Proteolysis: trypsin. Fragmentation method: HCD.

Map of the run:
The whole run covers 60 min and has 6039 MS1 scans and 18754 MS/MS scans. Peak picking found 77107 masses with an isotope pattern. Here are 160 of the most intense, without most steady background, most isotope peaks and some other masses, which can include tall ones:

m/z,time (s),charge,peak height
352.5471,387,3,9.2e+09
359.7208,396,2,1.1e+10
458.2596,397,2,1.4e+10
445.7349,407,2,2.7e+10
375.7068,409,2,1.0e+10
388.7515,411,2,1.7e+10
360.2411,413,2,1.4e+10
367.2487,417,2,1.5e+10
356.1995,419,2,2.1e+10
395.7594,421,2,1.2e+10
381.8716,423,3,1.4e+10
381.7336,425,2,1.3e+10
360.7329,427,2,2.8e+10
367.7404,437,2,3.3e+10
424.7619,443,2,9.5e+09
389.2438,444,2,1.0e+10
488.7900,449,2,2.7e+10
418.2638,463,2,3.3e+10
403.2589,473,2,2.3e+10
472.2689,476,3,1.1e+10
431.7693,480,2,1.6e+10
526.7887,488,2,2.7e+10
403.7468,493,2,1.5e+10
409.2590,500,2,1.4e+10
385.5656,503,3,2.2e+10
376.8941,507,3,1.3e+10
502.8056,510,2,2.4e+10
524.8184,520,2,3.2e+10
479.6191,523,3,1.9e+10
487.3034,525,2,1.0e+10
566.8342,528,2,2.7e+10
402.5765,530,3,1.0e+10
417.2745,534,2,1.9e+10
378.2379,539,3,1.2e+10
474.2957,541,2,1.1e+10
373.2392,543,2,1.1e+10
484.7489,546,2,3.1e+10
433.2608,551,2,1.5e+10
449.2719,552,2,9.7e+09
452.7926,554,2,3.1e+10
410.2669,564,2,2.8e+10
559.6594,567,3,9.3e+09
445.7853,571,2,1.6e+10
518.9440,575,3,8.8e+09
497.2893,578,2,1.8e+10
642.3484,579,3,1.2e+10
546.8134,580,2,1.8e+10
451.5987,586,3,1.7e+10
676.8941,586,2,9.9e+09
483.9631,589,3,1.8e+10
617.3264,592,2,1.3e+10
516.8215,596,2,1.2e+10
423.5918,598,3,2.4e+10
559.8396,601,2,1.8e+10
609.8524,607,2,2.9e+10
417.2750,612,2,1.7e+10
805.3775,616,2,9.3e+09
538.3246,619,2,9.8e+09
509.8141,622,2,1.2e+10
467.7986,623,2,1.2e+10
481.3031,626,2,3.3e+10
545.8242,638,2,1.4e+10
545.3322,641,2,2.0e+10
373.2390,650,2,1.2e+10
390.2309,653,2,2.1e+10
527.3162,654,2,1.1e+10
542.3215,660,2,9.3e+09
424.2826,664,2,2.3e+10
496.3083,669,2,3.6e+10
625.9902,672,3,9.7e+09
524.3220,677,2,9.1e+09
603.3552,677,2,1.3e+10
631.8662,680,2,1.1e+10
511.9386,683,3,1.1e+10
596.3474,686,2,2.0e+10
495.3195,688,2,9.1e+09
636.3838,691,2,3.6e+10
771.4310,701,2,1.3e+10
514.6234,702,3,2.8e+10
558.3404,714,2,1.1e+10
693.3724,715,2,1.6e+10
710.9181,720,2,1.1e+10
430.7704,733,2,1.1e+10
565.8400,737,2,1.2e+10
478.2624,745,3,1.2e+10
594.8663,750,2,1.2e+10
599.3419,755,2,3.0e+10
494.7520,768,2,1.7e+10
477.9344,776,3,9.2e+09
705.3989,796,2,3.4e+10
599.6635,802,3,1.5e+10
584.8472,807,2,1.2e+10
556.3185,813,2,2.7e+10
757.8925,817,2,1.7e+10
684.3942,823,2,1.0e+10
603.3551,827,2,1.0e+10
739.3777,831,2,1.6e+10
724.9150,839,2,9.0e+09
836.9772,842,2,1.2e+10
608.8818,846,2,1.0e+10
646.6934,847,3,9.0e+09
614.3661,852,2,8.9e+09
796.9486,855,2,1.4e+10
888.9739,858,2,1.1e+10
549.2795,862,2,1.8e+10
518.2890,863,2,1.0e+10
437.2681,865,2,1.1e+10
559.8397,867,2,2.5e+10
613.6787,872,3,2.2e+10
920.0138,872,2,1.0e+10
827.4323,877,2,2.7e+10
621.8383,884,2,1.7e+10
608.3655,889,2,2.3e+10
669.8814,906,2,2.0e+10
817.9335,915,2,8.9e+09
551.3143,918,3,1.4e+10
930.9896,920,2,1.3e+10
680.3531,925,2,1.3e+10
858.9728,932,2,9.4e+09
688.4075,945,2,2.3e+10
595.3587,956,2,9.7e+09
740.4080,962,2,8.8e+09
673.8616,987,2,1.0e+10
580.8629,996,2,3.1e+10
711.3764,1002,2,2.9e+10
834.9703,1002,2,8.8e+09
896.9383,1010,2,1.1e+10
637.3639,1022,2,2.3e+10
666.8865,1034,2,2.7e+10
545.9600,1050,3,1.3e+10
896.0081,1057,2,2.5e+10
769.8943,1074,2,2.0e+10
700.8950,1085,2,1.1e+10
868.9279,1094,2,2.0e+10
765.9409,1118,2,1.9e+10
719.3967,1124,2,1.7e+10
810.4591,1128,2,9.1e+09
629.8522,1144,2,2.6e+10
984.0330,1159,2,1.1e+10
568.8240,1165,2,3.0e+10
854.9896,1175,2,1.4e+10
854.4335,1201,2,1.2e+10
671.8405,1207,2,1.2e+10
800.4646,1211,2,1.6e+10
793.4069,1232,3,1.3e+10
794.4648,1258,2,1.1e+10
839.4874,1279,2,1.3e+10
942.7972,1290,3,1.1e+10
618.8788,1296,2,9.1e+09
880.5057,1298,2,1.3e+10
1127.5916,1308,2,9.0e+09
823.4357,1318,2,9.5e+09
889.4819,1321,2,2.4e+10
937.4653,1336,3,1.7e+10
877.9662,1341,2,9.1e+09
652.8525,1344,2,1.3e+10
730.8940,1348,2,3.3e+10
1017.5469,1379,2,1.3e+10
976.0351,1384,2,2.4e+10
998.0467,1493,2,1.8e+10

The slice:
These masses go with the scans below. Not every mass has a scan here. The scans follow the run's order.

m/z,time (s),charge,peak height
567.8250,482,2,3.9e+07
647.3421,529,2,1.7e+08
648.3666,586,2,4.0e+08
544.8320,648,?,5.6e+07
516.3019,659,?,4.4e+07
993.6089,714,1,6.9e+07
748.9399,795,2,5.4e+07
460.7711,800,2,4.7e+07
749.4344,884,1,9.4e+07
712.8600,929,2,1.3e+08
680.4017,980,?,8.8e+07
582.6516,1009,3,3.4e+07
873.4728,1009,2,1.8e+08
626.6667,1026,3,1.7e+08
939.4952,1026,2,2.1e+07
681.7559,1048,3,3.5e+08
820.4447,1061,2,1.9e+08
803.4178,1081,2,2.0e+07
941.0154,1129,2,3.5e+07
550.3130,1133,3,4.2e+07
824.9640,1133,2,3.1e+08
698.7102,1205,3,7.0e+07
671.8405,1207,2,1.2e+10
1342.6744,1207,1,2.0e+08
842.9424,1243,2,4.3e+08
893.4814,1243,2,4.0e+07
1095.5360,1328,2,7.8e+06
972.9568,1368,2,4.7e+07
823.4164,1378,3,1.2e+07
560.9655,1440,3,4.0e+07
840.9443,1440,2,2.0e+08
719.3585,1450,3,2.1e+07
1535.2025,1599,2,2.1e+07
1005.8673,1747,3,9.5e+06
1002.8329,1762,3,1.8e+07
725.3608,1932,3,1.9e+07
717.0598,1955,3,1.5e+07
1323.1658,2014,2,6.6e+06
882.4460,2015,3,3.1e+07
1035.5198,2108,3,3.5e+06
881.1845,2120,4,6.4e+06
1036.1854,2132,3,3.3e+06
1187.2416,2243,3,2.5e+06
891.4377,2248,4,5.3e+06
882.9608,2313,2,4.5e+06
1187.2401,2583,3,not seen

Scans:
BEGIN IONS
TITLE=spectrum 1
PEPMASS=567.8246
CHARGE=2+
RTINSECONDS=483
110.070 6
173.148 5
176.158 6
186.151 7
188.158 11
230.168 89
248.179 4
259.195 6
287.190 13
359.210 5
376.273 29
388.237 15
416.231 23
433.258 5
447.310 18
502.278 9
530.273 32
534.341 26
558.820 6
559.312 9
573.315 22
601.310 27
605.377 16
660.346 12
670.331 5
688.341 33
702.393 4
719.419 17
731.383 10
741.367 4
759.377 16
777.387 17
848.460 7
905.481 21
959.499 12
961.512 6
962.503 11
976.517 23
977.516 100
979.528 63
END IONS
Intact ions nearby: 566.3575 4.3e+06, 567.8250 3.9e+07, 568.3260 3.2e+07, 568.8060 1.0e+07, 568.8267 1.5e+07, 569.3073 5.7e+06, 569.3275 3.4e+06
Sequence: [TMT6plex]-GENASAK[TMT6plex] (99%)
Marked peaks:
y1: 376.27
y2: 447.31
y3: 534.34
y4: 605.38
y5: 719.42
y6: 848.46
b1: 287.19
b2: 416.23
b3: 530.27
b4: 601.31
b5: 688.34
b6: 759.38
y5-NH3: 702.39
b5-H2O: 670.33
b6-H2O: 741.37
a1: 259.20
a2: 388.24
a3: 502.28
a4: 573.32
a5: 660.35
a6: 731.38
precursor-H2O²⁺: 558.82
precursor-NH3²⁺: 559.31
intact tag: 230.17

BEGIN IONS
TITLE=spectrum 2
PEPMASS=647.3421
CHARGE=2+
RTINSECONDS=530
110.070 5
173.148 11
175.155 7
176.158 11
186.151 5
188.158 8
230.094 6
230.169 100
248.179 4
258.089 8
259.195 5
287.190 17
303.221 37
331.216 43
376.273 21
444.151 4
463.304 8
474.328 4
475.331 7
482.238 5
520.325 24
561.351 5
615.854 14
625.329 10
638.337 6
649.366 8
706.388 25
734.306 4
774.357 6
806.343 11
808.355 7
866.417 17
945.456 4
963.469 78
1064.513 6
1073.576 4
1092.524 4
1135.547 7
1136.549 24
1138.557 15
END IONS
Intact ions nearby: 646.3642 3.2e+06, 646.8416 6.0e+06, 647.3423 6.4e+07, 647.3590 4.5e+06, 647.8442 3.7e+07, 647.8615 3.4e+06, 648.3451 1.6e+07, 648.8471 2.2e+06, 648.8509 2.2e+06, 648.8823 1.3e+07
Sequence: [TMT6plex]-TPC[Carbamidomethyl]GEGSK[TMT6plex] (99%)
Marked peaks:
y1: 376.27
y2: 463.30
y3: 520.33
y4: 649.37
y5: 706.39
y6: 866.42
y7: 963.47
y7²⁺: 482.24
b1: 331.22
b5: 774.36
y7-H2O: 945.46
a1: 303.22
precursor-H2O²⁺: 638.34
int. PC[Carbamidomethyl]-CO: 230.09
int. PC[Carbamidomethyl]: 258.09
int. PC[Carbamidomethyl]GE: 444.15
intact tag: 230.17

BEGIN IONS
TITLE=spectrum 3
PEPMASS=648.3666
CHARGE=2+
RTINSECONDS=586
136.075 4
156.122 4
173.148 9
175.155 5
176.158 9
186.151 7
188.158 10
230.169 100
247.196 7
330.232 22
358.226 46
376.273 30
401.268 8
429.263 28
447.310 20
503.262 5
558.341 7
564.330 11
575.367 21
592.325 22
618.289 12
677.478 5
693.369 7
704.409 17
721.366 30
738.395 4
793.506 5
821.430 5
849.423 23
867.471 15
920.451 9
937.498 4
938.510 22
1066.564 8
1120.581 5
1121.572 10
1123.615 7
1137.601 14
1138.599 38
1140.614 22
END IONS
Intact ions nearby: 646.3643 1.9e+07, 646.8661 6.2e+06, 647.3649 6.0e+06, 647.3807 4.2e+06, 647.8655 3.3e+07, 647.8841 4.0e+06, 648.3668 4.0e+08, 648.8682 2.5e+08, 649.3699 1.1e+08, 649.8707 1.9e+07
Sequence: [TMT6plex]-QAYEQAK[TMT6plex] (99%)
Marked peaks:
y1: 376.27
y2: 447.31
y3: 575.37
y4: 704.41
y5: 867.47
y6: 938.51
b1: 358.23
b2: 429.26
b3: 592.33
b4: 721.37
b5: 849.42
y3-NH3: 558.34
a1: 330.23
a2: 401.27
a3: 564.33
a4: 693.37
a5: 821.43
immonium Y: 136.08
intact tag: 230.17

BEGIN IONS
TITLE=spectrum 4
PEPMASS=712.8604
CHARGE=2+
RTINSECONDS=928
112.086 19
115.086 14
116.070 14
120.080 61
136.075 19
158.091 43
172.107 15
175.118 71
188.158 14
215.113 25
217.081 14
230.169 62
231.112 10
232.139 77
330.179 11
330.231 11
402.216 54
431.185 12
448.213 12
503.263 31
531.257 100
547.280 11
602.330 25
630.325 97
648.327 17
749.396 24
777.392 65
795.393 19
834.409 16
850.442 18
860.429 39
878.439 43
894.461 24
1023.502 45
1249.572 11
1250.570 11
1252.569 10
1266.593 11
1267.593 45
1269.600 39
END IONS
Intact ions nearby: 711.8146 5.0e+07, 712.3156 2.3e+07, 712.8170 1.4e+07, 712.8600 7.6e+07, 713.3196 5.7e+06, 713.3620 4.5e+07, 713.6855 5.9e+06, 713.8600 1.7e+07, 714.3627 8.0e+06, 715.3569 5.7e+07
Sequence: [TMT6plex]-GDEVFTVSEGR (99%)
Marked peaks:
y1: 175.12
y2: 232.14
y4: 448.21
y5: 547.28
y6: 648.33
y7: 795.39
y8: 894.46
y9: 1023.50
b2: 402.22
b3: 531.26
b4: 630.33
b5: 777.39
b6: 878.44
y1-NH3: 158.09
y2-NH3: 215.11
y4-NH3: 431.19
b6-H2O: 860.43
a3: 503.26
a4: 602.33
a5: 749.40
a6: 850.44
int. SE: 217.08
immonium R-NH3: 112.09
immonium F: 120.08
intact tag: 230.17

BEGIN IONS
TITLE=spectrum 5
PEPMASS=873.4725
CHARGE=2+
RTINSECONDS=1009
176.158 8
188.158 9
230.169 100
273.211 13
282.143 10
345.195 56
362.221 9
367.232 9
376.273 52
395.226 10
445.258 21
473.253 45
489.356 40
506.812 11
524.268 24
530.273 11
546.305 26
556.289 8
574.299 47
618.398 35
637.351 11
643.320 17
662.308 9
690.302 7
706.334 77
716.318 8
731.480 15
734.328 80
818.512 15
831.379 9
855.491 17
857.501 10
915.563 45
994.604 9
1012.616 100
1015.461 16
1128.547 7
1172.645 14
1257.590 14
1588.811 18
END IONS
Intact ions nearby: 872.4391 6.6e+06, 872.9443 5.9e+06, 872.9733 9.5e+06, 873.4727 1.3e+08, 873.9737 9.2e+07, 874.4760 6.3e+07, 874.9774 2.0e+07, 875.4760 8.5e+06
Sequence: [TMT6plex]-DQTC[Carbamidomethyl]PPSIELK[TMT6plex] (99%)
Marked peaks:
y1: 376.27
y2: 489.36
y3: 618.40
y4: 731.48
y5: 818.51
y6: 915.56
y7: 1012.62
y7²⁺: 506.81
y8: 1172.65
y9²⁺: 637.35
b1: 345.20
b2: 473.25
b3: 574.30
b4: 734.33
b5: 831.38
b7: 1015.46
b8: 1128.55
b9: 1257.59
y7-H2O: 994.60
b3-H2O: 556.29
b4-H2O: 716.32
a2: 445.26
a3: 546.31
a4: 706.33
int. PPS: 282.14
int. PPSI: 395.23
int. PPSIE: 524.27
intact tag: 230.17

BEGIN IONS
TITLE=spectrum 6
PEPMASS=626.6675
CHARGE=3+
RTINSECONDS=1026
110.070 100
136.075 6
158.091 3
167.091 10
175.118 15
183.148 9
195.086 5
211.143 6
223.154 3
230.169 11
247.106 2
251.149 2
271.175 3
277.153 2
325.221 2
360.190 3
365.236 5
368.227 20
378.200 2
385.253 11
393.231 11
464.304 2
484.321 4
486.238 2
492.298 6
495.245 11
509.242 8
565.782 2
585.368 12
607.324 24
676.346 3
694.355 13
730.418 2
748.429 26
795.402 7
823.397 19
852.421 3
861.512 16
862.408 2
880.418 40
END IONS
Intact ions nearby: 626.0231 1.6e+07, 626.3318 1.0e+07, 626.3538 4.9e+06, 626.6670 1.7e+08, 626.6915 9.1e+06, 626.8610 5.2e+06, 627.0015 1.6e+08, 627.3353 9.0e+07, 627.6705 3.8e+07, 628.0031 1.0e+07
Sequence: [TMT6plex]-YVDSEGHLYTVPIR (99%)
Marked peaks:
y1: 175.12
y3: 385.25
y4: 484.32
y5: 585.37
y6: 748.43
y7: 861.51
b1: 393.23
b2: 492.30
b3: 607.32
b4: 694.36
b5: 823.40
b6: 880.42
b7²⁺: 509.24
b8²⁺: 565.78
y1-NH3: 158.09
y2-NH3: 271.18
y3-NH3: 368.23
y6-H2O: 730.42
b4-H2O: 676.35
b6-H2O: 862.41
a1: 365.24
a2: 464.30
a5: 795.40
a6: 852.42
int. GH-CO: 167.09
int. PI-CO: 183.15
int. GH: 195.09
int. PI: 211.14
int. HL-CO: 223.15
int. HL: 251.15
int. LY: 277.15
int. LYT-H2O: 360.19
int. LYT: 378.20
immonium H: 110.07
immonium Y: 136.08
intact tag: 230.17

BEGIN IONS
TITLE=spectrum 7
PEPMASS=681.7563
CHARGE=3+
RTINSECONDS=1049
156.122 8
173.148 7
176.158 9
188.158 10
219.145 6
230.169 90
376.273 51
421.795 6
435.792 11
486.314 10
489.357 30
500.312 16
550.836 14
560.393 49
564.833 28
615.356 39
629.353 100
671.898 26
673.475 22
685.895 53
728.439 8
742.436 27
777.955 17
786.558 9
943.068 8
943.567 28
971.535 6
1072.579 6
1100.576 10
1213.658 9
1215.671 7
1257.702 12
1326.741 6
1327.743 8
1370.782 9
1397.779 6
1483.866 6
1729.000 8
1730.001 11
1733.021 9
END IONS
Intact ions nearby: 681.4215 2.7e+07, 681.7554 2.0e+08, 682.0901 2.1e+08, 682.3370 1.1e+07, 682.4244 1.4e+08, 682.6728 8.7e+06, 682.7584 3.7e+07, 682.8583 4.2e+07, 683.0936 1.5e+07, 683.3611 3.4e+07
Sequence: unknown

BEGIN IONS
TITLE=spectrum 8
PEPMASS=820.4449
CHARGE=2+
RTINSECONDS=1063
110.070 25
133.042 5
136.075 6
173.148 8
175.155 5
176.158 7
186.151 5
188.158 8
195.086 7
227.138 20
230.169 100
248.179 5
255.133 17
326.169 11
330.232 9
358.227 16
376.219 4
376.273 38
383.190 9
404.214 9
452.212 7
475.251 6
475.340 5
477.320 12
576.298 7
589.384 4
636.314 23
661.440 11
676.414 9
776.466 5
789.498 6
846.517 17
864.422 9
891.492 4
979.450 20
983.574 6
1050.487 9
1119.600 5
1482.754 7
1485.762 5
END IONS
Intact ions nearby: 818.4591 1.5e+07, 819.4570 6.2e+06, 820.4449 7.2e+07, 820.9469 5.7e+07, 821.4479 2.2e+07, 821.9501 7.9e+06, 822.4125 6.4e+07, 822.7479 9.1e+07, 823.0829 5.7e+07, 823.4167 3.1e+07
Sequence: [TMT6plex]-QYDIDDAITK[TMT6plex] (99%)
Marked peaks:
y1: 376.27
y2: 477.32
y4: 661.44
y5: 776.47
y6: 891.49
y8: 1119.60
b1: 358.23
b3: 636.31
b5: 864.42
b6: 979.45
b7: 1050.49
a1: 330.23
immonium Y: 136.08
intact tag: 230.17

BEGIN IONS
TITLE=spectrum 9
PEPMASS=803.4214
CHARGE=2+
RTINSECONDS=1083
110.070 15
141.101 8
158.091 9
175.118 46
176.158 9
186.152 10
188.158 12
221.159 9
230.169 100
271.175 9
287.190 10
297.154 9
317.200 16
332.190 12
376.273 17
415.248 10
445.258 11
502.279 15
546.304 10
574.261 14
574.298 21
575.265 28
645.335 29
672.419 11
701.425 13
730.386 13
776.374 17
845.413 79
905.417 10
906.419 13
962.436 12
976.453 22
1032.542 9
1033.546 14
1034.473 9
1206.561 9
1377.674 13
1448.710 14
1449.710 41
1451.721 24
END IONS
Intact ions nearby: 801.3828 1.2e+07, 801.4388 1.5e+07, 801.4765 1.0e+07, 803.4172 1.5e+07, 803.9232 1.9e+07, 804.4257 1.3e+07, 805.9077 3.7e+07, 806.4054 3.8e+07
Sequence: [TMT6plex]-SQEAMEGATAILR (99%)
Marked peaks:
y1: 175.12
y7: 701.43
y10: 1032.54
b1: 317.20
b2: 445.26
b3: 574.30
b4: 645.34
b5: 776.37
b6: 905.42
b7: 962.44
y1-NH3: 158.09
y2-NH3: 271.18
a3: 546.30
intact tag: 230.17

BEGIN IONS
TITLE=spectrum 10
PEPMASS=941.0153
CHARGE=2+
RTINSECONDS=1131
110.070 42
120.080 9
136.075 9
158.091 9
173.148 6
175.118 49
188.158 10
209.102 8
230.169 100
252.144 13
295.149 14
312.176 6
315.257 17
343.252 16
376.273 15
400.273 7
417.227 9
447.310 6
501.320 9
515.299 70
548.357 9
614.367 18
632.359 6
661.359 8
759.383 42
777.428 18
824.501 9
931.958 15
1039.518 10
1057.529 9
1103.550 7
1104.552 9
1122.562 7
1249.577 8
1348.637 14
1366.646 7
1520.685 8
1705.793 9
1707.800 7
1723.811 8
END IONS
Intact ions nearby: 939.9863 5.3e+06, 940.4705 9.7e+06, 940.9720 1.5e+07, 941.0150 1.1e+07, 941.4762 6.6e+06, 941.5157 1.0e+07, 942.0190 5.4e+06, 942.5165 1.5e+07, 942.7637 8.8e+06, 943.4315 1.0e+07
Sequence: unassigned

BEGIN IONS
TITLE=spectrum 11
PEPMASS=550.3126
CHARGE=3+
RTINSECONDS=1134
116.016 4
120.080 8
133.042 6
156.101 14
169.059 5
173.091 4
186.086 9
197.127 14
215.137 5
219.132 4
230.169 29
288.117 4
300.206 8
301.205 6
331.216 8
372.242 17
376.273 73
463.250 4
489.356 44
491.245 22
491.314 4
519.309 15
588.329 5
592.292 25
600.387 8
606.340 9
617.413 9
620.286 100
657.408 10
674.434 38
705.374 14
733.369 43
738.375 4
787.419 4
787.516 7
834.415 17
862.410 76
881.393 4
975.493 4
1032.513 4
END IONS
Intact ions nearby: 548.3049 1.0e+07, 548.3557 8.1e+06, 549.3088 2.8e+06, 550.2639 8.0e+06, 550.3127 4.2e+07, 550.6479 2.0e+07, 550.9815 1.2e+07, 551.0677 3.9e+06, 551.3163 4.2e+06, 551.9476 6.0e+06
Sequence: [TMT6plex]-TC[Carbamidomethyl]EIEIGQLK[TMT6plex] (99%)
Marked peaks:
y1: 376.27
y2: 489.36
y3: 617.41
y4: 674.43
y5: 787.52
b1: 331.22
b2: 491.25
b3: 620.29
b4: 733.37
b5: 862.41
b6: 975.49
b7: 1032.51
y3-NH3: 600.39
y4-NH3: 657.41
a2: 463.25
a3: 592.29
a4: 705.37
a5: 834.42
int. GQ: 186.09
immonium C(cam): 133.04
intact tag: 230.17

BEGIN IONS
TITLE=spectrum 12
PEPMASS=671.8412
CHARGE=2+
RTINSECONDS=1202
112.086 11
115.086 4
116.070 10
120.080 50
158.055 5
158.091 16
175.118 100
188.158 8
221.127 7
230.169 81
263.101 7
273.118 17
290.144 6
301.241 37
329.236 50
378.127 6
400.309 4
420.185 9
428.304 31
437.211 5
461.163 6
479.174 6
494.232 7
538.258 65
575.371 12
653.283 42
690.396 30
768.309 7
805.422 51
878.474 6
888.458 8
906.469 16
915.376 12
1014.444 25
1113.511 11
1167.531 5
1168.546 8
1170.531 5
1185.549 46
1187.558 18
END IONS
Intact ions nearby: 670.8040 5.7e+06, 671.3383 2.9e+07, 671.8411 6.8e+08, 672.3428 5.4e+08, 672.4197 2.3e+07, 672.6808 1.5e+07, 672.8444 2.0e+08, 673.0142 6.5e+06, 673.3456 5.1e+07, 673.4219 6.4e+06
Sequence: [TMT6plex]-VVFDDTFDR (99%)
Marked peaks:
y1: 175.12
y2: 290.14
y3: 437.21
y4: 538.26
y5: 653.28
y6: 768.31
y7: 915.38
y8: 1014.44
b1: 329.24
b2: 428.30
b3: 575.37
b4: 690.40
b5: 805.42
b6: 906.47
y1-NH3: 158.09
y2-NH3: 273.12
y3-NH3: 420.19
b6-H2O: 888.46
a1: 301.24
a2: 400.31
a6: 878.47
int. FD: 263.10
int. FDD: 378.13
int. FDDT: 479.17
immonium R-NH3: 112.09
immonium F: 120.08
intact tag: 230.17

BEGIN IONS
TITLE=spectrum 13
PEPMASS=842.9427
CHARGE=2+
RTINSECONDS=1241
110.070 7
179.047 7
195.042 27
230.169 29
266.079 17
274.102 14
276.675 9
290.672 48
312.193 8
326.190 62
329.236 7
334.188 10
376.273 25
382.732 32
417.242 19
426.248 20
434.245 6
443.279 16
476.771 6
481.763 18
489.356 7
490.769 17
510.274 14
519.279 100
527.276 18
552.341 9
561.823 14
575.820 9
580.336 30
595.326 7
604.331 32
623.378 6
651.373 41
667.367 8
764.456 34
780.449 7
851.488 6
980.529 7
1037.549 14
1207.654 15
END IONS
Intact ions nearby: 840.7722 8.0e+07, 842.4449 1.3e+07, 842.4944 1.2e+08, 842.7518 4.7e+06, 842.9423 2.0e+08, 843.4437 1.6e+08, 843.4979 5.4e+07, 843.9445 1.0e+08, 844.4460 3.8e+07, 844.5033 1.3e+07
Sequence: no confident match

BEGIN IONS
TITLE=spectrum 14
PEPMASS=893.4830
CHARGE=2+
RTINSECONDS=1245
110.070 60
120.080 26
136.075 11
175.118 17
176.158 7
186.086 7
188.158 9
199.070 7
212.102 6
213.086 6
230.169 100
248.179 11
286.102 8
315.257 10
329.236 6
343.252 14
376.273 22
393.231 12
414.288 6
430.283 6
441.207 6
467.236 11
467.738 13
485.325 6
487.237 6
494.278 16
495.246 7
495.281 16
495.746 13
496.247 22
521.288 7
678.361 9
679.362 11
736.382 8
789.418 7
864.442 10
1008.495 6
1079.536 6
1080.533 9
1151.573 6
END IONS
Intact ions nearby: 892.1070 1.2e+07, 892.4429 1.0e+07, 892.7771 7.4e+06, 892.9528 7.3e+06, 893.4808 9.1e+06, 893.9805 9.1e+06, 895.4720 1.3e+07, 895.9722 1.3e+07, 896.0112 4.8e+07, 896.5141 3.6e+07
Sequence: [TMT6plex]-IAAVSNPDIAFPGER (90%)
Marked peaks:
y1: 175.12
y7: 789.42
b1: 343.25
b2: 414.29
b3: 485.33
y4-NH3: 441.21
a1: 315.26
immonium F: 120.08
intact tag: 230.17

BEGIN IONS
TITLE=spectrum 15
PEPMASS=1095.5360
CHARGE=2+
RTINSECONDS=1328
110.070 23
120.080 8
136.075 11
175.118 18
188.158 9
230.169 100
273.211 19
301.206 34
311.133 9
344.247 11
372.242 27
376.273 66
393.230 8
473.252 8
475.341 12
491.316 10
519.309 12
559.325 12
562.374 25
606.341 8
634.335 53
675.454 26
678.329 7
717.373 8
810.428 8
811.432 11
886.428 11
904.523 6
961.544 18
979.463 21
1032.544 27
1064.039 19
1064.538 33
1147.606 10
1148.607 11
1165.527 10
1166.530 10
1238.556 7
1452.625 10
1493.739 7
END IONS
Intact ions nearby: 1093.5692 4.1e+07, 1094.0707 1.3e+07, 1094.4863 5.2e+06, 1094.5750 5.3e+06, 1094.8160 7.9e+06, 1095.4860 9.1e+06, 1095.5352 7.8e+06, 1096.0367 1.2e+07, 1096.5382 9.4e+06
Sequence: [TMT6plex]-AAFDM[Oxidation]FDADGGGDISVK[TMT6plex] (99%)
Marked peaks:
y1: 376.27
y2: 475.34
y3: 562.37
y4: 675.45
y7: 904.52
y8: 961.54
y10: 1147.61
b1: 301.21
b2: 372.24
b3: 519.31
b4: 634.34
b5-CH4SO: 717.37
b7-CH4SO: 979.46
b9-CH4SO: 1165.53
a1: 273.21
a2: 344.25
a3: 491.32
a4: 606.34
immonium F: 120.08
intact tag: 230.17
y10 isotope: 1148.61
b9-CH4SO isotope: 1166.53

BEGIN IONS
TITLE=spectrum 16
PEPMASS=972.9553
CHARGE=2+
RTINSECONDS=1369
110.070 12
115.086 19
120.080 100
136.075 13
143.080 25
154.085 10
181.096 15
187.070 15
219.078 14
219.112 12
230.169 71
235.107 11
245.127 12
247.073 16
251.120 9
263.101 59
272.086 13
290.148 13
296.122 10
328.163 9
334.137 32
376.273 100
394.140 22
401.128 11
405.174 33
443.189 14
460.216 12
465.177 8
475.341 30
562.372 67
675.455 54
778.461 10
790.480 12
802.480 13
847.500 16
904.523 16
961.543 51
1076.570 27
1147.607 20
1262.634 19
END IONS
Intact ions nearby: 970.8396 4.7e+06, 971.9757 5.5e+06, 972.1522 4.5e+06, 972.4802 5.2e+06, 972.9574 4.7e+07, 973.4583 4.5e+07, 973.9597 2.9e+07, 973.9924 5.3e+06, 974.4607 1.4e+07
Relative to scan 15, the neutral mass is about 245.16 Da lighter. Recurring here: that scan's y1, y2, y3, y4, y7, y8 and y10.
Sequence: AAFDMFDADGGGDISVK[TMT6plex] (99%)
Marked peaks:
y1: 376.27
y2: 475.34
y3: 562.37
y4: 675.46
y5: 790.48
y6: 847.50
y7: 904.52
y8: 961.54
y9: 1076.57
y10: 1147.61
y11: 1262.63
b2: 143.08
b3: 290.15
b4: 405.17
a2: 115.09
int. DA: 187.07
int. DM-CO: 219.08
int. AF: 219.11
int. FD-CO: 235.11
int. DM: 247.07
int. FD: 263.10
int. AFD: 334.14
int. FDM: 394.14
int. AFDM: 465.18
immonium F: 120.08
intact tag: 230.17

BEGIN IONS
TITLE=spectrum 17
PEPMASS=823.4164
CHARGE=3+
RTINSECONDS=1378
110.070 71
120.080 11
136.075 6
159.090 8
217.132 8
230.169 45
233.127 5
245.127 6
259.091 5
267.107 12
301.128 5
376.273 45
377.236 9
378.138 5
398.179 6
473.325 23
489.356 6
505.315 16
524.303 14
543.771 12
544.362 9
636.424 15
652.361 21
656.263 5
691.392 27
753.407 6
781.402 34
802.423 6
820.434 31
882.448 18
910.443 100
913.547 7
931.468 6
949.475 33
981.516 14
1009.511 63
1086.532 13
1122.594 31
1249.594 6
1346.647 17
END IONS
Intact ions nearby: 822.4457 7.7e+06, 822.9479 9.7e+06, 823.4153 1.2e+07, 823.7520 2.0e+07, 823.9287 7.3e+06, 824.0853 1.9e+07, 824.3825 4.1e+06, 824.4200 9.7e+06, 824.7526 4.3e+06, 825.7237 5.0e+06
Sequence: [TMT6plex]-FFQEEVIPYHEEWEK[TMT6plex] (99%)
Marked peaks:
y1: 376.27
y2: 505.32
y3: 691.39
y4: 820.43
y5: 949.48
y6: 1086.53
y6²⁺: 543.77
y7: 1249.59
y8: 1346.65
b1: 377.24
b2: 524.30
b3: 652.36
b4: 781.40
b5: 910.44
b6: 1009.51
b7: 1122.59
y4-H2O: 802.42
y5-H2O: 931.47
a4: 753.41
a5: 882.45
a6: 981.52
int. EE: 259.09
int. HE: 267.11
int. YH: 301.13
int. PYH: 398.18
int. PYHEE: 656.26
immonium H: 110.07
immonium F: 120.08
immonium Y: 136.08
immonium W: 159.09
intact tag: 230.17

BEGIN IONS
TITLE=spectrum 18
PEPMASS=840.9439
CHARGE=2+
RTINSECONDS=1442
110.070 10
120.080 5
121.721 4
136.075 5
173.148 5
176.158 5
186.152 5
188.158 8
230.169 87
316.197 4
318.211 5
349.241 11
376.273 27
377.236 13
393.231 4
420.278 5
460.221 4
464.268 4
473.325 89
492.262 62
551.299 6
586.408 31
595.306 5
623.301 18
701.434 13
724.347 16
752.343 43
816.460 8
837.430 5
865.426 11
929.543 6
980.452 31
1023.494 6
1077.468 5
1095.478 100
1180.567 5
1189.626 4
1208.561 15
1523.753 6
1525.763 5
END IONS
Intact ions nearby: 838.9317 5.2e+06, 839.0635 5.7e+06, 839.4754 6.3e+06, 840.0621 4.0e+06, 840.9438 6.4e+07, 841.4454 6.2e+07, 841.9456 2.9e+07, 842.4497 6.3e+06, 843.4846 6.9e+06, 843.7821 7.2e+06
Sequence: [TMT6plex]-FDMELDDLPK[TMT6plex] (99%)
Marked peaks:
y1: 376.27
y2: 473.33
y3: 586.41
y4: 701.43
y5: 816.46
y6: 929.54
y8: 1189.63
b1: 377.24
b2: 492.26
b3: 623.30
b4: 752.34
b5: 865.43
b6: 980.45
b7: 1095.48
b8: 1208.56
b7-H2O: 1077.47
a1: 349.24
a2: 464.27
a3: 595.31
a4: 724.35
a5: 837.43
a8: 1180.57
immonium F: 120.08
intact tag: 230.17

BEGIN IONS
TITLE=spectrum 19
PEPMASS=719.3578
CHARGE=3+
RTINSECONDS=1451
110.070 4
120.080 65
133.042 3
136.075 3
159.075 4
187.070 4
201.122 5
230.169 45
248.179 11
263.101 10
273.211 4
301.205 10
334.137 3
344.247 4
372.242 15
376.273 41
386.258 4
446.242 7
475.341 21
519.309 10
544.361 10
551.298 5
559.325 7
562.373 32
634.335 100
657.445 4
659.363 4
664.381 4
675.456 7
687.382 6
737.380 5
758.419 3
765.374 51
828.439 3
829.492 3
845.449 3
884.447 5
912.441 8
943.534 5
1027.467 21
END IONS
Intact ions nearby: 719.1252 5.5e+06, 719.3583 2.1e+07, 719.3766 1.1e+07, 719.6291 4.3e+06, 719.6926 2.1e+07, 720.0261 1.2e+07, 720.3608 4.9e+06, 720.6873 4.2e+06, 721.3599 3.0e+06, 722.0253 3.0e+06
Compared with scan 16, this peptide measures about 211.16 Da heavier. Shared peaks include scan 16's y1, y2, y3 and y4.
Sequence: [TMT6plex]-AAFDMFDADGGGD[Dehydrated]ISVK[TMT6plex] (85%)
Marked peaks:
y1: 376.27
y2: 475.34
y3: 562.37
y4: 675.46
y6: 829.49
y8: 943.53
b1: 301.21
b2: 372.24
b3: 519.31
b4: 634.34
b5: 765.37
b6: 912.44
b7: 1027.47
y3-H2O: 544.36
y4-H2O: 657.45
a1: 273.21
a2: 344.25
a5: 737.38
a6: 884.45
int. DA-CO: 159.08
int. DA: 187.07
int. IS: 201.12
int. FD: 263.10
int. AFD: 334.14
immonium F: 120.08
intact tag: 230.17

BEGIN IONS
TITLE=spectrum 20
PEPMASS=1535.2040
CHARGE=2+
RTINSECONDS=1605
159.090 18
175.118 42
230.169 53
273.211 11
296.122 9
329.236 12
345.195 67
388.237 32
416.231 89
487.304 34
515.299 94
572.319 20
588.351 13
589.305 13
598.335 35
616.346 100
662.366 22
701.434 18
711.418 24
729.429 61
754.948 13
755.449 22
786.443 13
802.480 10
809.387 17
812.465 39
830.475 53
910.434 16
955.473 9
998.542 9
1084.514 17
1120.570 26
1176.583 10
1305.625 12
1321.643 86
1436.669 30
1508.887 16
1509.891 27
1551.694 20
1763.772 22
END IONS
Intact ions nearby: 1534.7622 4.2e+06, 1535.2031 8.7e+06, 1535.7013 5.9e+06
Sequence: [TMT6plex]-DAVTLTWC[Carbamidomethyl]EPDDDGGSPITGYWVER isolated at M+1 (99%)
Marked peaks:
y1: 175.12
y4: 589.31
y6: 809.39
y7: 910.43
y9: 1120.57
y12: 1321.64
y13: 1436.67
y14: 1551.69
y16: 1763.77
b1: 345.20
b2: 416.23
b3: 515.30
b4: 616.35
b5: 729.43
b6: 830.48
b8: 1176.58
b9: 1305.63
b4-H2O: 598.34
b5-H2O: 711.42
b6-H2O: 812.47
b7-H2O: 998.54
a2: 388.24
a3: 487.30
a4: 588.35
a5: 701.43
a6: 802.48
immonium W: 159.09
intact tag: 230.17

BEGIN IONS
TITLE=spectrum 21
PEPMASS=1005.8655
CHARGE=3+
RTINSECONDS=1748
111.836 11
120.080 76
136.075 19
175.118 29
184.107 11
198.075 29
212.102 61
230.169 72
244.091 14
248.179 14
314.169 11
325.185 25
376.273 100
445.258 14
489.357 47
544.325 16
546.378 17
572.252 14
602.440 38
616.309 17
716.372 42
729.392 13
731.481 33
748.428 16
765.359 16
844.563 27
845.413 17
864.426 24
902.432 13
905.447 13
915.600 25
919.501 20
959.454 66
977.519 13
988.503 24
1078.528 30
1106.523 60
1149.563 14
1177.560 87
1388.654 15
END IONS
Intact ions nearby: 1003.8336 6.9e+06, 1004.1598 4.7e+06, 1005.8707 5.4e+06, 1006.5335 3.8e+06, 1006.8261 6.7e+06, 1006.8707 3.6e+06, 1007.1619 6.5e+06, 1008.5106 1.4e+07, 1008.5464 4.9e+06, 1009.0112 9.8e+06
Sequence: [TMT6plex]-TNVGDEGGFAPNILENNEALELLK[TMT6plex] (99%)
Marked peaks:
y1: 376.27
y2: 489.36
y3: 602.44
y4: 731.48
y5: 844.56
y6: 915.60
b2: 445.26
b3: 544.33
b5: 716.37
b6: 845.41
b7: 902.43
b8: 959.45
b9: 1106.52
b10: 1177.56
b12: 1388.65
a9: 1078.53
a10: 1149.56
int. PN-CO: 184.11
int. PN: 212.10
int. EN: 244.09
int. EAL: 314.17
int. PNI: 325.19
immonium F: 120.08
intact tag: 230.17

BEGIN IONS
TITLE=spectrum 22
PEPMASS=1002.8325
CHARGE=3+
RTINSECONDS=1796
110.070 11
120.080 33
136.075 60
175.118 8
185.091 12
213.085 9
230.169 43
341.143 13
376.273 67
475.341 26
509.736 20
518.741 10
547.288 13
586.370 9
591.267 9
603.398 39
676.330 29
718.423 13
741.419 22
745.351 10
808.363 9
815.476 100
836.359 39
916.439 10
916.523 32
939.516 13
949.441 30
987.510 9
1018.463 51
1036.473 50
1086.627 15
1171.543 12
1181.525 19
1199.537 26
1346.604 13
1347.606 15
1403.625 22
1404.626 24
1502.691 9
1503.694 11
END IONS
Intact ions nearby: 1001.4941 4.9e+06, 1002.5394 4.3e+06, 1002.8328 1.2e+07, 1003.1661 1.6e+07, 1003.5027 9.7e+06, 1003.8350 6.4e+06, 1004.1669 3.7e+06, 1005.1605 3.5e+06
Sequence: [TMT6plex]-STEEC[Carbamidomethyl]LSYFGVSETTGLTPDQVK[TMT6plex] (99%)
Marked peaks:
y1: 376.27
y2: 475.34
y3: 603.40
y4: 718.42
y5: 815.48
y6: 916.52
y8: 1086.63
b3: 547.29
b4: 676.33
b5: 836.36
b6: 949.44
b7: 1036.47
b8: 1199.54
b9: 1346.60
b10: 1403.63
b11: 1502.69
y3-NH3: 586.37
b7-H2O: 1018.46
b8-H2O: 1181.53
a5: 808.36
a8: 1171.54
int. PD-CO: 185.09
int. PD: 213.09
int. PDQ: 341.14
immonium F: 120.08
immonium Y: 136.08
intact tag: 230.17
b9 isotope: 1347.61
b10 isotope: 1404.63
b11 isotope: 1503.69

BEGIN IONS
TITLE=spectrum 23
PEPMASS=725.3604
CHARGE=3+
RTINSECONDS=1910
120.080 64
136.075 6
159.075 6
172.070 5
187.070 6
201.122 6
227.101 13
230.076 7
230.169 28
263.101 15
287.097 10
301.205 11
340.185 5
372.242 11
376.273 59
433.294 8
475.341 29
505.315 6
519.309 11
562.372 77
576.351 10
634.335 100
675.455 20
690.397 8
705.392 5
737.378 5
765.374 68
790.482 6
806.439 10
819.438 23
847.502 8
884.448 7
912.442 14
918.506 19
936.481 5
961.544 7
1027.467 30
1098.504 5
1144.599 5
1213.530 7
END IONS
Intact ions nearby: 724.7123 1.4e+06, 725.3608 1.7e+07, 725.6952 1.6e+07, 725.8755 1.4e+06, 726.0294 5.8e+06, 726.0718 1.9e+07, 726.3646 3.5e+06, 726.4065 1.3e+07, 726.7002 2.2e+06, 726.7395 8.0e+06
Against scan 16, this peptide measures about 229.16 Da heavier. Shared peaks include that scan's y1, y2, y3, y4, y5, y6 and y8. Moved by the same mass: scan 16's b2 to 372.24, b3 to 519.31, b4 to 634.34.
Sequence: [TMT6plex]-AAFDMFDADGGGDISVK[TMT6plex] (99%)
Marked peaks:
y1: 376.27
y2: 475.34
y3: 562.37
y4: 675.46
y5: 790.48
y6: 847.50
y8: 961.54
b1: 301.21
b2: 372.24
b3: 519.31
b4: 634.34
b5: 765.37
b6: 912.44
b7: 1027.47
b8: 1098.50
b9: 1213.53
a5: 737.38
a6: 884.45
int. DA-CO: 159.08
int. GGG: 172.07
int. DA: 187.07
int. IS: 201.12
int. DGG: 230.08
int. FD: 263.10
int. DGGG: 287.10
immonium F: 120.08
intact tag: 230.17
Likely co-fragmented peptide: [TMT6plex]-ALFEEVPELLTEAEK[TMT6plex] [z=3] - y2 505.32, y3 576.35, b4 690.40, y4 705.39, y5 806.44, b5 819.44, b6 918.51, b8 1144.60

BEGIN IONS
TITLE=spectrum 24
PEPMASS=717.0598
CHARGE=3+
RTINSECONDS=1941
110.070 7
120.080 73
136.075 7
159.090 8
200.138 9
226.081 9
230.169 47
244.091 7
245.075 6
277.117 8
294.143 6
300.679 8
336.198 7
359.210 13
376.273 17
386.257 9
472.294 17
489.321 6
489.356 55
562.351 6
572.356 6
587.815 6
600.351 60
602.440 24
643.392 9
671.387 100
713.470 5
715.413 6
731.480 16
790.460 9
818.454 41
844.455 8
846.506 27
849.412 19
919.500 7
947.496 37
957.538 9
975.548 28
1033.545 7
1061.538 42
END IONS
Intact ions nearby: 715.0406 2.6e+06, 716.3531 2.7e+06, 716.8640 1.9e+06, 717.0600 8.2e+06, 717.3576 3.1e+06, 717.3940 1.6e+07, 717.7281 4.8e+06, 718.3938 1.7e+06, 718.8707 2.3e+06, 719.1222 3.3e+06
Sequence: [TMT6plex]-ELQAFENIEDEIK[TMT6plex]L (99%)
Marked peaks:
y2: 489.36
y3: 602.44
y4: 731.48
y5: 846.51
y6: 975.55
b1: 359.21
b2: 472.29
b3: 600.35
b4: 671.39
b5: 818.45
b6: 947.50
b7: 1061.54
y4-H2O: 713.47
y6-H2O: 957.54
a3: 572.36
a4: 643.39
a5: 790.46
a6: 919.50
a7: 1033.55
int. EN-H2O: 226.08
int. EN: 244.09
int. ED: 245.08
int. FE: 277.12
int. DEIK[TMT6plex]: 715.41
immonium F: 120.08
intact tag: 230.17

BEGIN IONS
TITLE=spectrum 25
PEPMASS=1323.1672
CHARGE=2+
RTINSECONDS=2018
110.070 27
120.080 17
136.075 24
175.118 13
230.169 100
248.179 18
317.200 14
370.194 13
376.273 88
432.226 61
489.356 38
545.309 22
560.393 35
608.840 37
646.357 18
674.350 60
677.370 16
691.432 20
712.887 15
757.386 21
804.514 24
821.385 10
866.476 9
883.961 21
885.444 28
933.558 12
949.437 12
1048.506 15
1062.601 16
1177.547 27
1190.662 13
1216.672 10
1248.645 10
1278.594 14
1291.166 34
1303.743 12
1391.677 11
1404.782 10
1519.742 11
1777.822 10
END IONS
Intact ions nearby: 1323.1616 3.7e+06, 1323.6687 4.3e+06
Sequence: [TMT6plex]-SDLEM[Oxidation]QYETLQEELMALK[TMT6plex] (99%)
Marked peaks:
y1: 376.27
y2: 489.36
y3: 560.39
y4: 691.43
y5: 804.51
y6: 933.56
y7: 1062.60
y8: 1190.66
y9: 1303.74
y10: 1404.78
b1: 317.20
b2: 432.23
b3: 545.31
b4: 674.35
b5: 821.39
b6: 949.44
b5-CH4SO: 757.39
b6-CH4SO: 885.44
b7-CH4SO: 1048.51
b8-CH4SO: 1177.55
b9-CH4SO: 1278.59
b10-CH4SO: 1391.68
b11-CH4SO: 1519.74
b13-CH4SO: 1777.82
a4: 646.36
precursor-CH4SO²⁺: 1291.17
immonium Y: 136.08
intact tag: 230.17

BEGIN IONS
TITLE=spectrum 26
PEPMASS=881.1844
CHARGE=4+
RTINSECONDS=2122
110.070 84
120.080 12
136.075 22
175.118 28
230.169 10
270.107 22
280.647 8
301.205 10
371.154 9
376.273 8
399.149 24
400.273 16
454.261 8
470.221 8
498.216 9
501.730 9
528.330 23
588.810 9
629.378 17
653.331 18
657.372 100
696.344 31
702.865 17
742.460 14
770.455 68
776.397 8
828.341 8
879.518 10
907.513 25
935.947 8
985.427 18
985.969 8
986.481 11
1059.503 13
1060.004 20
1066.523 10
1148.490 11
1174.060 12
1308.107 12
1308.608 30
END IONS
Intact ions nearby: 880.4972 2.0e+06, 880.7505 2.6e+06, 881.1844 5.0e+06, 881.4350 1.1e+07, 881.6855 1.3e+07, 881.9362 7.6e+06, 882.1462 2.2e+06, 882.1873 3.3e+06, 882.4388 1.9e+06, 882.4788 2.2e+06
Sequence: [TMT6plex]-AVQEIHPGDEVFTSYIDLLYPTEDRNDR (99%)
Marked peaks:
y1: 175.12
y4²⁺: 280.65
y8²⁺: 501.73
y11²⁺: 696.34
y16²⁺: 985.97
y17²⁺: 1059.50
y22²⁺: 1308.11
b1: 301.21
b2: 400.27
b3: 528.33
b4: 657.37
b5: 770.46
b6: 907.51
b6²⁺: 454.26
b9²⁺: 588.81
b10²⁺: 653.33
b11²⁺: 702.87
b12²⁺: 776.40
y8-NH3: 985.43
y9-NH3: 1148.49
a4: 629.38
a5: 742.46
a6: 879.52
int. PGD: 270.11
int. PGDE: 399.15
int. PGDEV: 498.22
immonium H: 110.07
immonium F: 120.08
immonium Y: 136.08
intact tag: 230.17
y17²⁺ isotope: 1060.00
y22²⁺ isotope: 1308.61

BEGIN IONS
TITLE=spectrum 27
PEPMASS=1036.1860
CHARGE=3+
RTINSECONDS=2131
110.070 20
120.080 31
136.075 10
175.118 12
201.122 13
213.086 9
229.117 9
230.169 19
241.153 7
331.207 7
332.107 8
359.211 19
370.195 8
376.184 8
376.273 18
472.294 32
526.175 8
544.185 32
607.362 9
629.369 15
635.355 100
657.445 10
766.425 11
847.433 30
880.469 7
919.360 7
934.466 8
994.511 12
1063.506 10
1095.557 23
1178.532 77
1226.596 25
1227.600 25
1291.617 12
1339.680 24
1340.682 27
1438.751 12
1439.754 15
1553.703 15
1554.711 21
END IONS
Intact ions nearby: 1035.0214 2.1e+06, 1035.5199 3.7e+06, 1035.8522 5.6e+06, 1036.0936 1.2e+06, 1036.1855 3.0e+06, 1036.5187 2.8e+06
Sequence: [TMT6plex]-ELYPDSEDIFDIVLMTNNHAQVGVR isolated at M+2 (99%)
Marked peaks:
y1: 175.12
y3: 331.21
y6: 629.37
y7: 766.43
y8: 880.47
y9: 994.51
y10: 1095.56
y11: 1226.60
y12: 1339.68
y13: 1438.75
b1: 359.21
b2: 472.29
b3: 635.36
b5: 847.43
b6: 934.47
b7: 1063.51
b8: 1178.53
b9: 1291.62
b11: 1553.70
a3: 607.36
int. DI-CO: 201.12
int. PD: 213.09
int. DI: 229.12
int. DSE: 332.11
int. DIF: 376.18
int. PDSED: 544.19
immonium H: 110.07
immonium F: 120.08
immonium Y: 136.08
intact tag: 230.17
y11 isotope: 1227.60
y12 isotope: 1340.68
y13 isotope: 1439.75
b11 isotope: 1554.71

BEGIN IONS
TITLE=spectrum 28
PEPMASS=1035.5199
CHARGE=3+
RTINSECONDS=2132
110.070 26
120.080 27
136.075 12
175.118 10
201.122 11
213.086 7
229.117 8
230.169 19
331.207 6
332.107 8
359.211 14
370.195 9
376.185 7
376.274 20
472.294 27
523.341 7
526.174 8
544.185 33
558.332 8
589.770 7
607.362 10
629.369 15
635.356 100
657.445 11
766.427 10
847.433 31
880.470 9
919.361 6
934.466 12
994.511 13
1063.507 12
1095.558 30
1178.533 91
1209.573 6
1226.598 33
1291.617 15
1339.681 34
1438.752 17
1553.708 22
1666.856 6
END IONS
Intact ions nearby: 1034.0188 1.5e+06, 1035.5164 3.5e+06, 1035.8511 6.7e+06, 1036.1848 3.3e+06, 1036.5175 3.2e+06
Sequence: [TMT6plex]-ELYPDSEDIFDIVLMTNNHAQVGVR (99%)
Marked peaks:
y1: 175.12
y3: 331.21
y5: 558.33
y6: 629.37
y7: 766.43
y8: 880.47
y9: 994.51
y10: 1095.56
y11: 1226.60
y12: 1339.68
y13: 1438.75
y15: 1666.86
b1: 359.21
b2: 472.29
b3: 635.36
b5: 847.43
b6: 934.47
b7: 1063.51
b8: 1178.53
b9: 1291.62
b11: 1553.71
y11-NH3: 1209.57
a3: 607.36
int. DI-CO: 201.12
int. PD: 213.09
int. DI: 229.12
int. DSE: 332.11
int. DIF: 376.19
int. PDSED: 544.19
immonium H: 110.07
immonium F: 120.08
immonium Y: 136.08
intact tag: 230.17

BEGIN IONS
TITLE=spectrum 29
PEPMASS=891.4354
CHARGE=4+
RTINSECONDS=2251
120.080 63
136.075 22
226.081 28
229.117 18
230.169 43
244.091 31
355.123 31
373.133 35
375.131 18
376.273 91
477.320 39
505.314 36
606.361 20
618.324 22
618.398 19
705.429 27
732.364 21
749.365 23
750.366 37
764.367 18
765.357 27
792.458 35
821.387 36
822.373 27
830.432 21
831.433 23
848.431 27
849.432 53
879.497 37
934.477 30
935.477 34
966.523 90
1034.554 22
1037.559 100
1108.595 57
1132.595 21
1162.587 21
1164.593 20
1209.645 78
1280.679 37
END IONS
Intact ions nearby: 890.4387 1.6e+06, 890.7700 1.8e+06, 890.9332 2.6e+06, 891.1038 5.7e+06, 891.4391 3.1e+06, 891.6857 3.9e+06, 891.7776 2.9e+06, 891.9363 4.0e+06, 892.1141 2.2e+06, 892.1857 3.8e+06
Sequence: [TMT6plex]-AGQYDGLVELATIC[Carbamidomethyl]ALC[Carbamidomethyl]NDSSLDFNETK[TMT6plex] (90%)
Marked peaks:
y1: 376.27
y2: 477.32
y3: 606.36
b5: 764.37
b6: 821.39
b7: 934.48
b9: 1162.59
y8-H2O: 1164.59
immonium F: 120.08
immonium Y: 136.08
intact tag: 230.17
b7 isotope: 935.48

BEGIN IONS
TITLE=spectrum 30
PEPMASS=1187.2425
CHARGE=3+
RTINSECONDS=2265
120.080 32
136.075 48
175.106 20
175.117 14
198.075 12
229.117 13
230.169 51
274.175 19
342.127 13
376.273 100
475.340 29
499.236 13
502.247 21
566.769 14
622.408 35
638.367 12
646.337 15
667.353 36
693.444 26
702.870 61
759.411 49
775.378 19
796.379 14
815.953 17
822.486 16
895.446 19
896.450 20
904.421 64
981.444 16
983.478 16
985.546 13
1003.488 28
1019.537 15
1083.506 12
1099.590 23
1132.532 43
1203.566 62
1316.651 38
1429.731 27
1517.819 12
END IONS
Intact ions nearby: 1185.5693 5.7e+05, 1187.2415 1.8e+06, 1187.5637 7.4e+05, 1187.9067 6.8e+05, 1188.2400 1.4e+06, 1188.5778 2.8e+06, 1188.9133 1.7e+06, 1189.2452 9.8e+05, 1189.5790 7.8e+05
Sequence: [TMT6plex]-FTC[Carbamidomethyl]SAVNEAGTVSTSC[Carbamidomethyl]YLAVQVSEEFDK[TMT6plex] isolated at M+2 (60%)
Marked peaks:
y1: 376.27
y3: 638.37
y5: 896.45
y6: 983.48
b5: 796.38
b6: 895.45
y9-H2O²⁺: 646.34
immonium F: 120.08
immonium Y: 136.08
intact tag: 230.17

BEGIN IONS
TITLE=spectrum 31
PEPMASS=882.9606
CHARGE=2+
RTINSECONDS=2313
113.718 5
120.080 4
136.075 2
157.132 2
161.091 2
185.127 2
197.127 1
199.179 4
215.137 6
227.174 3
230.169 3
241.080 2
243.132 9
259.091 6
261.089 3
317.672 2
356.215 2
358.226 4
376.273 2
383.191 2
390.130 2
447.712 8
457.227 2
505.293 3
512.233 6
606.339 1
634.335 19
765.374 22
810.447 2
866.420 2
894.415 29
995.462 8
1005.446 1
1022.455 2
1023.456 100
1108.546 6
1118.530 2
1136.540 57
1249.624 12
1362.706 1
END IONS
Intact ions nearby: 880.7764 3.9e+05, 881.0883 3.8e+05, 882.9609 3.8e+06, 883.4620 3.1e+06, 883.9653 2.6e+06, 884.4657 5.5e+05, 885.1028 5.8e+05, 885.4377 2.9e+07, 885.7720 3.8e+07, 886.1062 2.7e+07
Sequence: [TMT6plex]-QFEMEELILELAA (99%)
Marked peaks:
y2: 161.09
b1: 358.23
b2: 505.29
b3: 634.34
b4: 765.37
b5: 894.42
b6: 1023.46
b7: 1136.54
b8: 1249.62
b9: 1362.71
b6-H2O: 1005.45
b7-H2O: 1118.53
a3: 606.34
a5: 866.42
a6: 995.46
a7: 1108.55
int. LA-CO: 157.13
int. LA: 185.13
int. LI-CO: 199.18
int. EL-CO: 215.14
int. LI: 227.17
int. EE-H2O: 241.08
int. EL: 243.13
int. EE: 259.09
int. EM: 261.09
int. ELI: 356.22
int. EME: 390.13
immonium F: 120.08
intact tag: 230.17

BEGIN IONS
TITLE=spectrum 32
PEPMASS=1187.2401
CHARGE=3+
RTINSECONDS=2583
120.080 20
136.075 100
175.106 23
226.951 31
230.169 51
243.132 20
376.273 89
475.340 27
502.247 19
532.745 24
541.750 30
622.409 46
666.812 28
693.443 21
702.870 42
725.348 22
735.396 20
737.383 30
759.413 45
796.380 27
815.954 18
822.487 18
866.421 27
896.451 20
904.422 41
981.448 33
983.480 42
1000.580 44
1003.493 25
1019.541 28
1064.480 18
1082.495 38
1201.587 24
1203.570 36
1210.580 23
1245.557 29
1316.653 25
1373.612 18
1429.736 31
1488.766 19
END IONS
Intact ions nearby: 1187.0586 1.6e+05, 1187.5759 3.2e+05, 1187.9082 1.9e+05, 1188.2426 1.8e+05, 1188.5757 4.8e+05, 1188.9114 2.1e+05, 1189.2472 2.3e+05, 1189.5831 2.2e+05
Sequence: [TMT6plex]-FTC[Carbamidomethyl]SAVNEAGTVSTSC[Carbamidomethyl]YLAVQVSEEFDK[TMT6plex] isolated at M+2 (60%)
Marked peaks:
y1: 376.27
y5: 896.45
y6: 983.48
y20²⁺: 1210.58
b4: 725.35
b5: 796.38
y20-H2O²⁺: 1201.59
immonium F: 120.08
immonium Y: 136.08
intact tag: 230.17

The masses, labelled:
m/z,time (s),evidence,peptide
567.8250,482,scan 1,[TMT6plex]-GENASAK[TMT6plex]
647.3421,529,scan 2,[TMT6plex]-TPC[Carbamidomethyl]GEGSK[TMT6plex]
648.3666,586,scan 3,[TMT6plex]-QAYEQAK[TMT6plex]
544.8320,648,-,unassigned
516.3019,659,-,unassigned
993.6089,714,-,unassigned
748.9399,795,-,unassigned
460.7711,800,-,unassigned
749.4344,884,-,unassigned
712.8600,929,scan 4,[TMT6plex]-GDEVFTVSEGR
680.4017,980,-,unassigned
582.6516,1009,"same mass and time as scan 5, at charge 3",[TMT6plex]-DQTC[Carbamidomethyl]PPSIELK[TMT6plex]
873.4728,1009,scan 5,[TMT6plex]-DQTC[Carbamidomethyl]PPSIELK[TMT6plex]
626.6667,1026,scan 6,[TMT6plex]-YVDSEGHLYTVPIR
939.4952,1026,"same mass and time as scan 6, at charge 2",[TMT6plex]-YVDSEGHLYTVPIR
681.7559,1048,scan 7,unassigned
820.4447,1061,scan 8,[TMT6plex]-QYDIDDAITK[TMT6plex]
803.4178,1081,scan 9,[TMT6plex]-SQEAMEGATAILR
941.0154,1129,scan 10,unassigned
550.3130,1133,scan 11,[TMT6plex]-TC[Carbamidomethyl]EIEIGQLK[TMT6plex]
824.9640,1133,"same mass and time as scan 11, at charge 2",[TMT6plex]-TC[Carbamidomethyl]EIEIGQLK[TMT6plex]
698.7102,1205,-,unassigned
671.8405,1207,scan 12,[TMT6plex]-VVFDDTFDR
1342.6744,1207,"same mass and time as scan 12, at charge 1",[TMT6plex]-VVFDDTFDR
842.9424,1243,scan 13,unassigned
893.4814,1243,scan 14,[TMT6plex]-IAAVSNPDIAFPGER
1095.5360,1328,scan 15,[TMT6plex]-AAFDM[Oxidation]FDADGGGDISVK[TMT6plex]
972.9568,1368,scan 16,AAFDMFDADGGGDISVK[TMT6plex]
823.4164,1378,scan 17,[TMT6plex]-FFQEEVIPYHEEWEK[TMT6plex]
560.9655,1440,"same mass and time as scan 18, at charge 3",[TMT6plex]-FDMELDDLPK[TMT6plex]
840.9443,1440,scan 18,[TMT6plex]-FDMELDDLPK[TMT6plex]
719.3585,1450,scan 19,[TMT6plex]-AAFDMFDADGGGD[Dehydrated]ISVK[TMT6plex]
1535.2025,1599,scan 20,[TMT6plex]-DAVTLTWC[Carbamidomethyl]EPDDDGGSPITGYWVER isolated at M+1
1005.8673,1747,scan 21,[TMT6plex]-TNVGDEGGFAPNILENNEALELLK[TMT6plex]
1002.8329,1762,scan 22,[TMT6plex]-STEEC[Carbamidomethyl]LSYFGVSETTGLTPDQVK[TMT6plex]
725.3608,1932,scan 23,[TMT6plex]-AAFDMFDADGGGDISVK[TMT6plex]
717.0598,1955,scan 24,[TMT6plex]-ELQAFENIEDEIK[TMT6plex]L
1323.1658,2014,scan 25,[TMT6plex]-SDLEM[Oxidation]QYETLQEELMALK[TMT6plex]
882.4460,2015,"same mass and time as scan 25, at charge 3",[TMT6plex]-SDLEM[Oxidation]QYETLQEELMALK[TMT6plex]
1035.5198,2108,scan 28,[TMT6plex]-ELYPDSEDIFDIVLMTNNHAQVGVR
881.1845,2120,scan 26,[TMT6plex]-AVQEIHPGDEVFTSYIDLLYPTEDRNDR
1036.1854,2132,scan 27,[TMT6plex]-ELYPDSEDIFDIVLMTNNHAQVGVR isolated at M+2
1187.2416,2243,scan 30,[TMT6plex]-FTC[Carbamidomethyl]SAVNEAGTVSTSC[Carbamidomethyl]YLAVQVSEEFDK[TMT6plex] isolated at M+2 (uncertain)
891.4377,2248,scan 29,[TMT6plex]-AGQYDGLVELATIC[Carbamidomethyl]ALC[Carbamidomethyl]NDSSLDFNETK[TMT6plex]
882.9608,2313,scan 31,[TMT6plex]-QFEMEELILELAA
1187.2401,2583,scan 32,[TMT6plex]-FTC[Carbamidomethyl]SAVNEAGTVSTSC[Carbamidomethyl]YLAVQVSEEFDK[TMT6plex] isolated at M+2 (uncertain)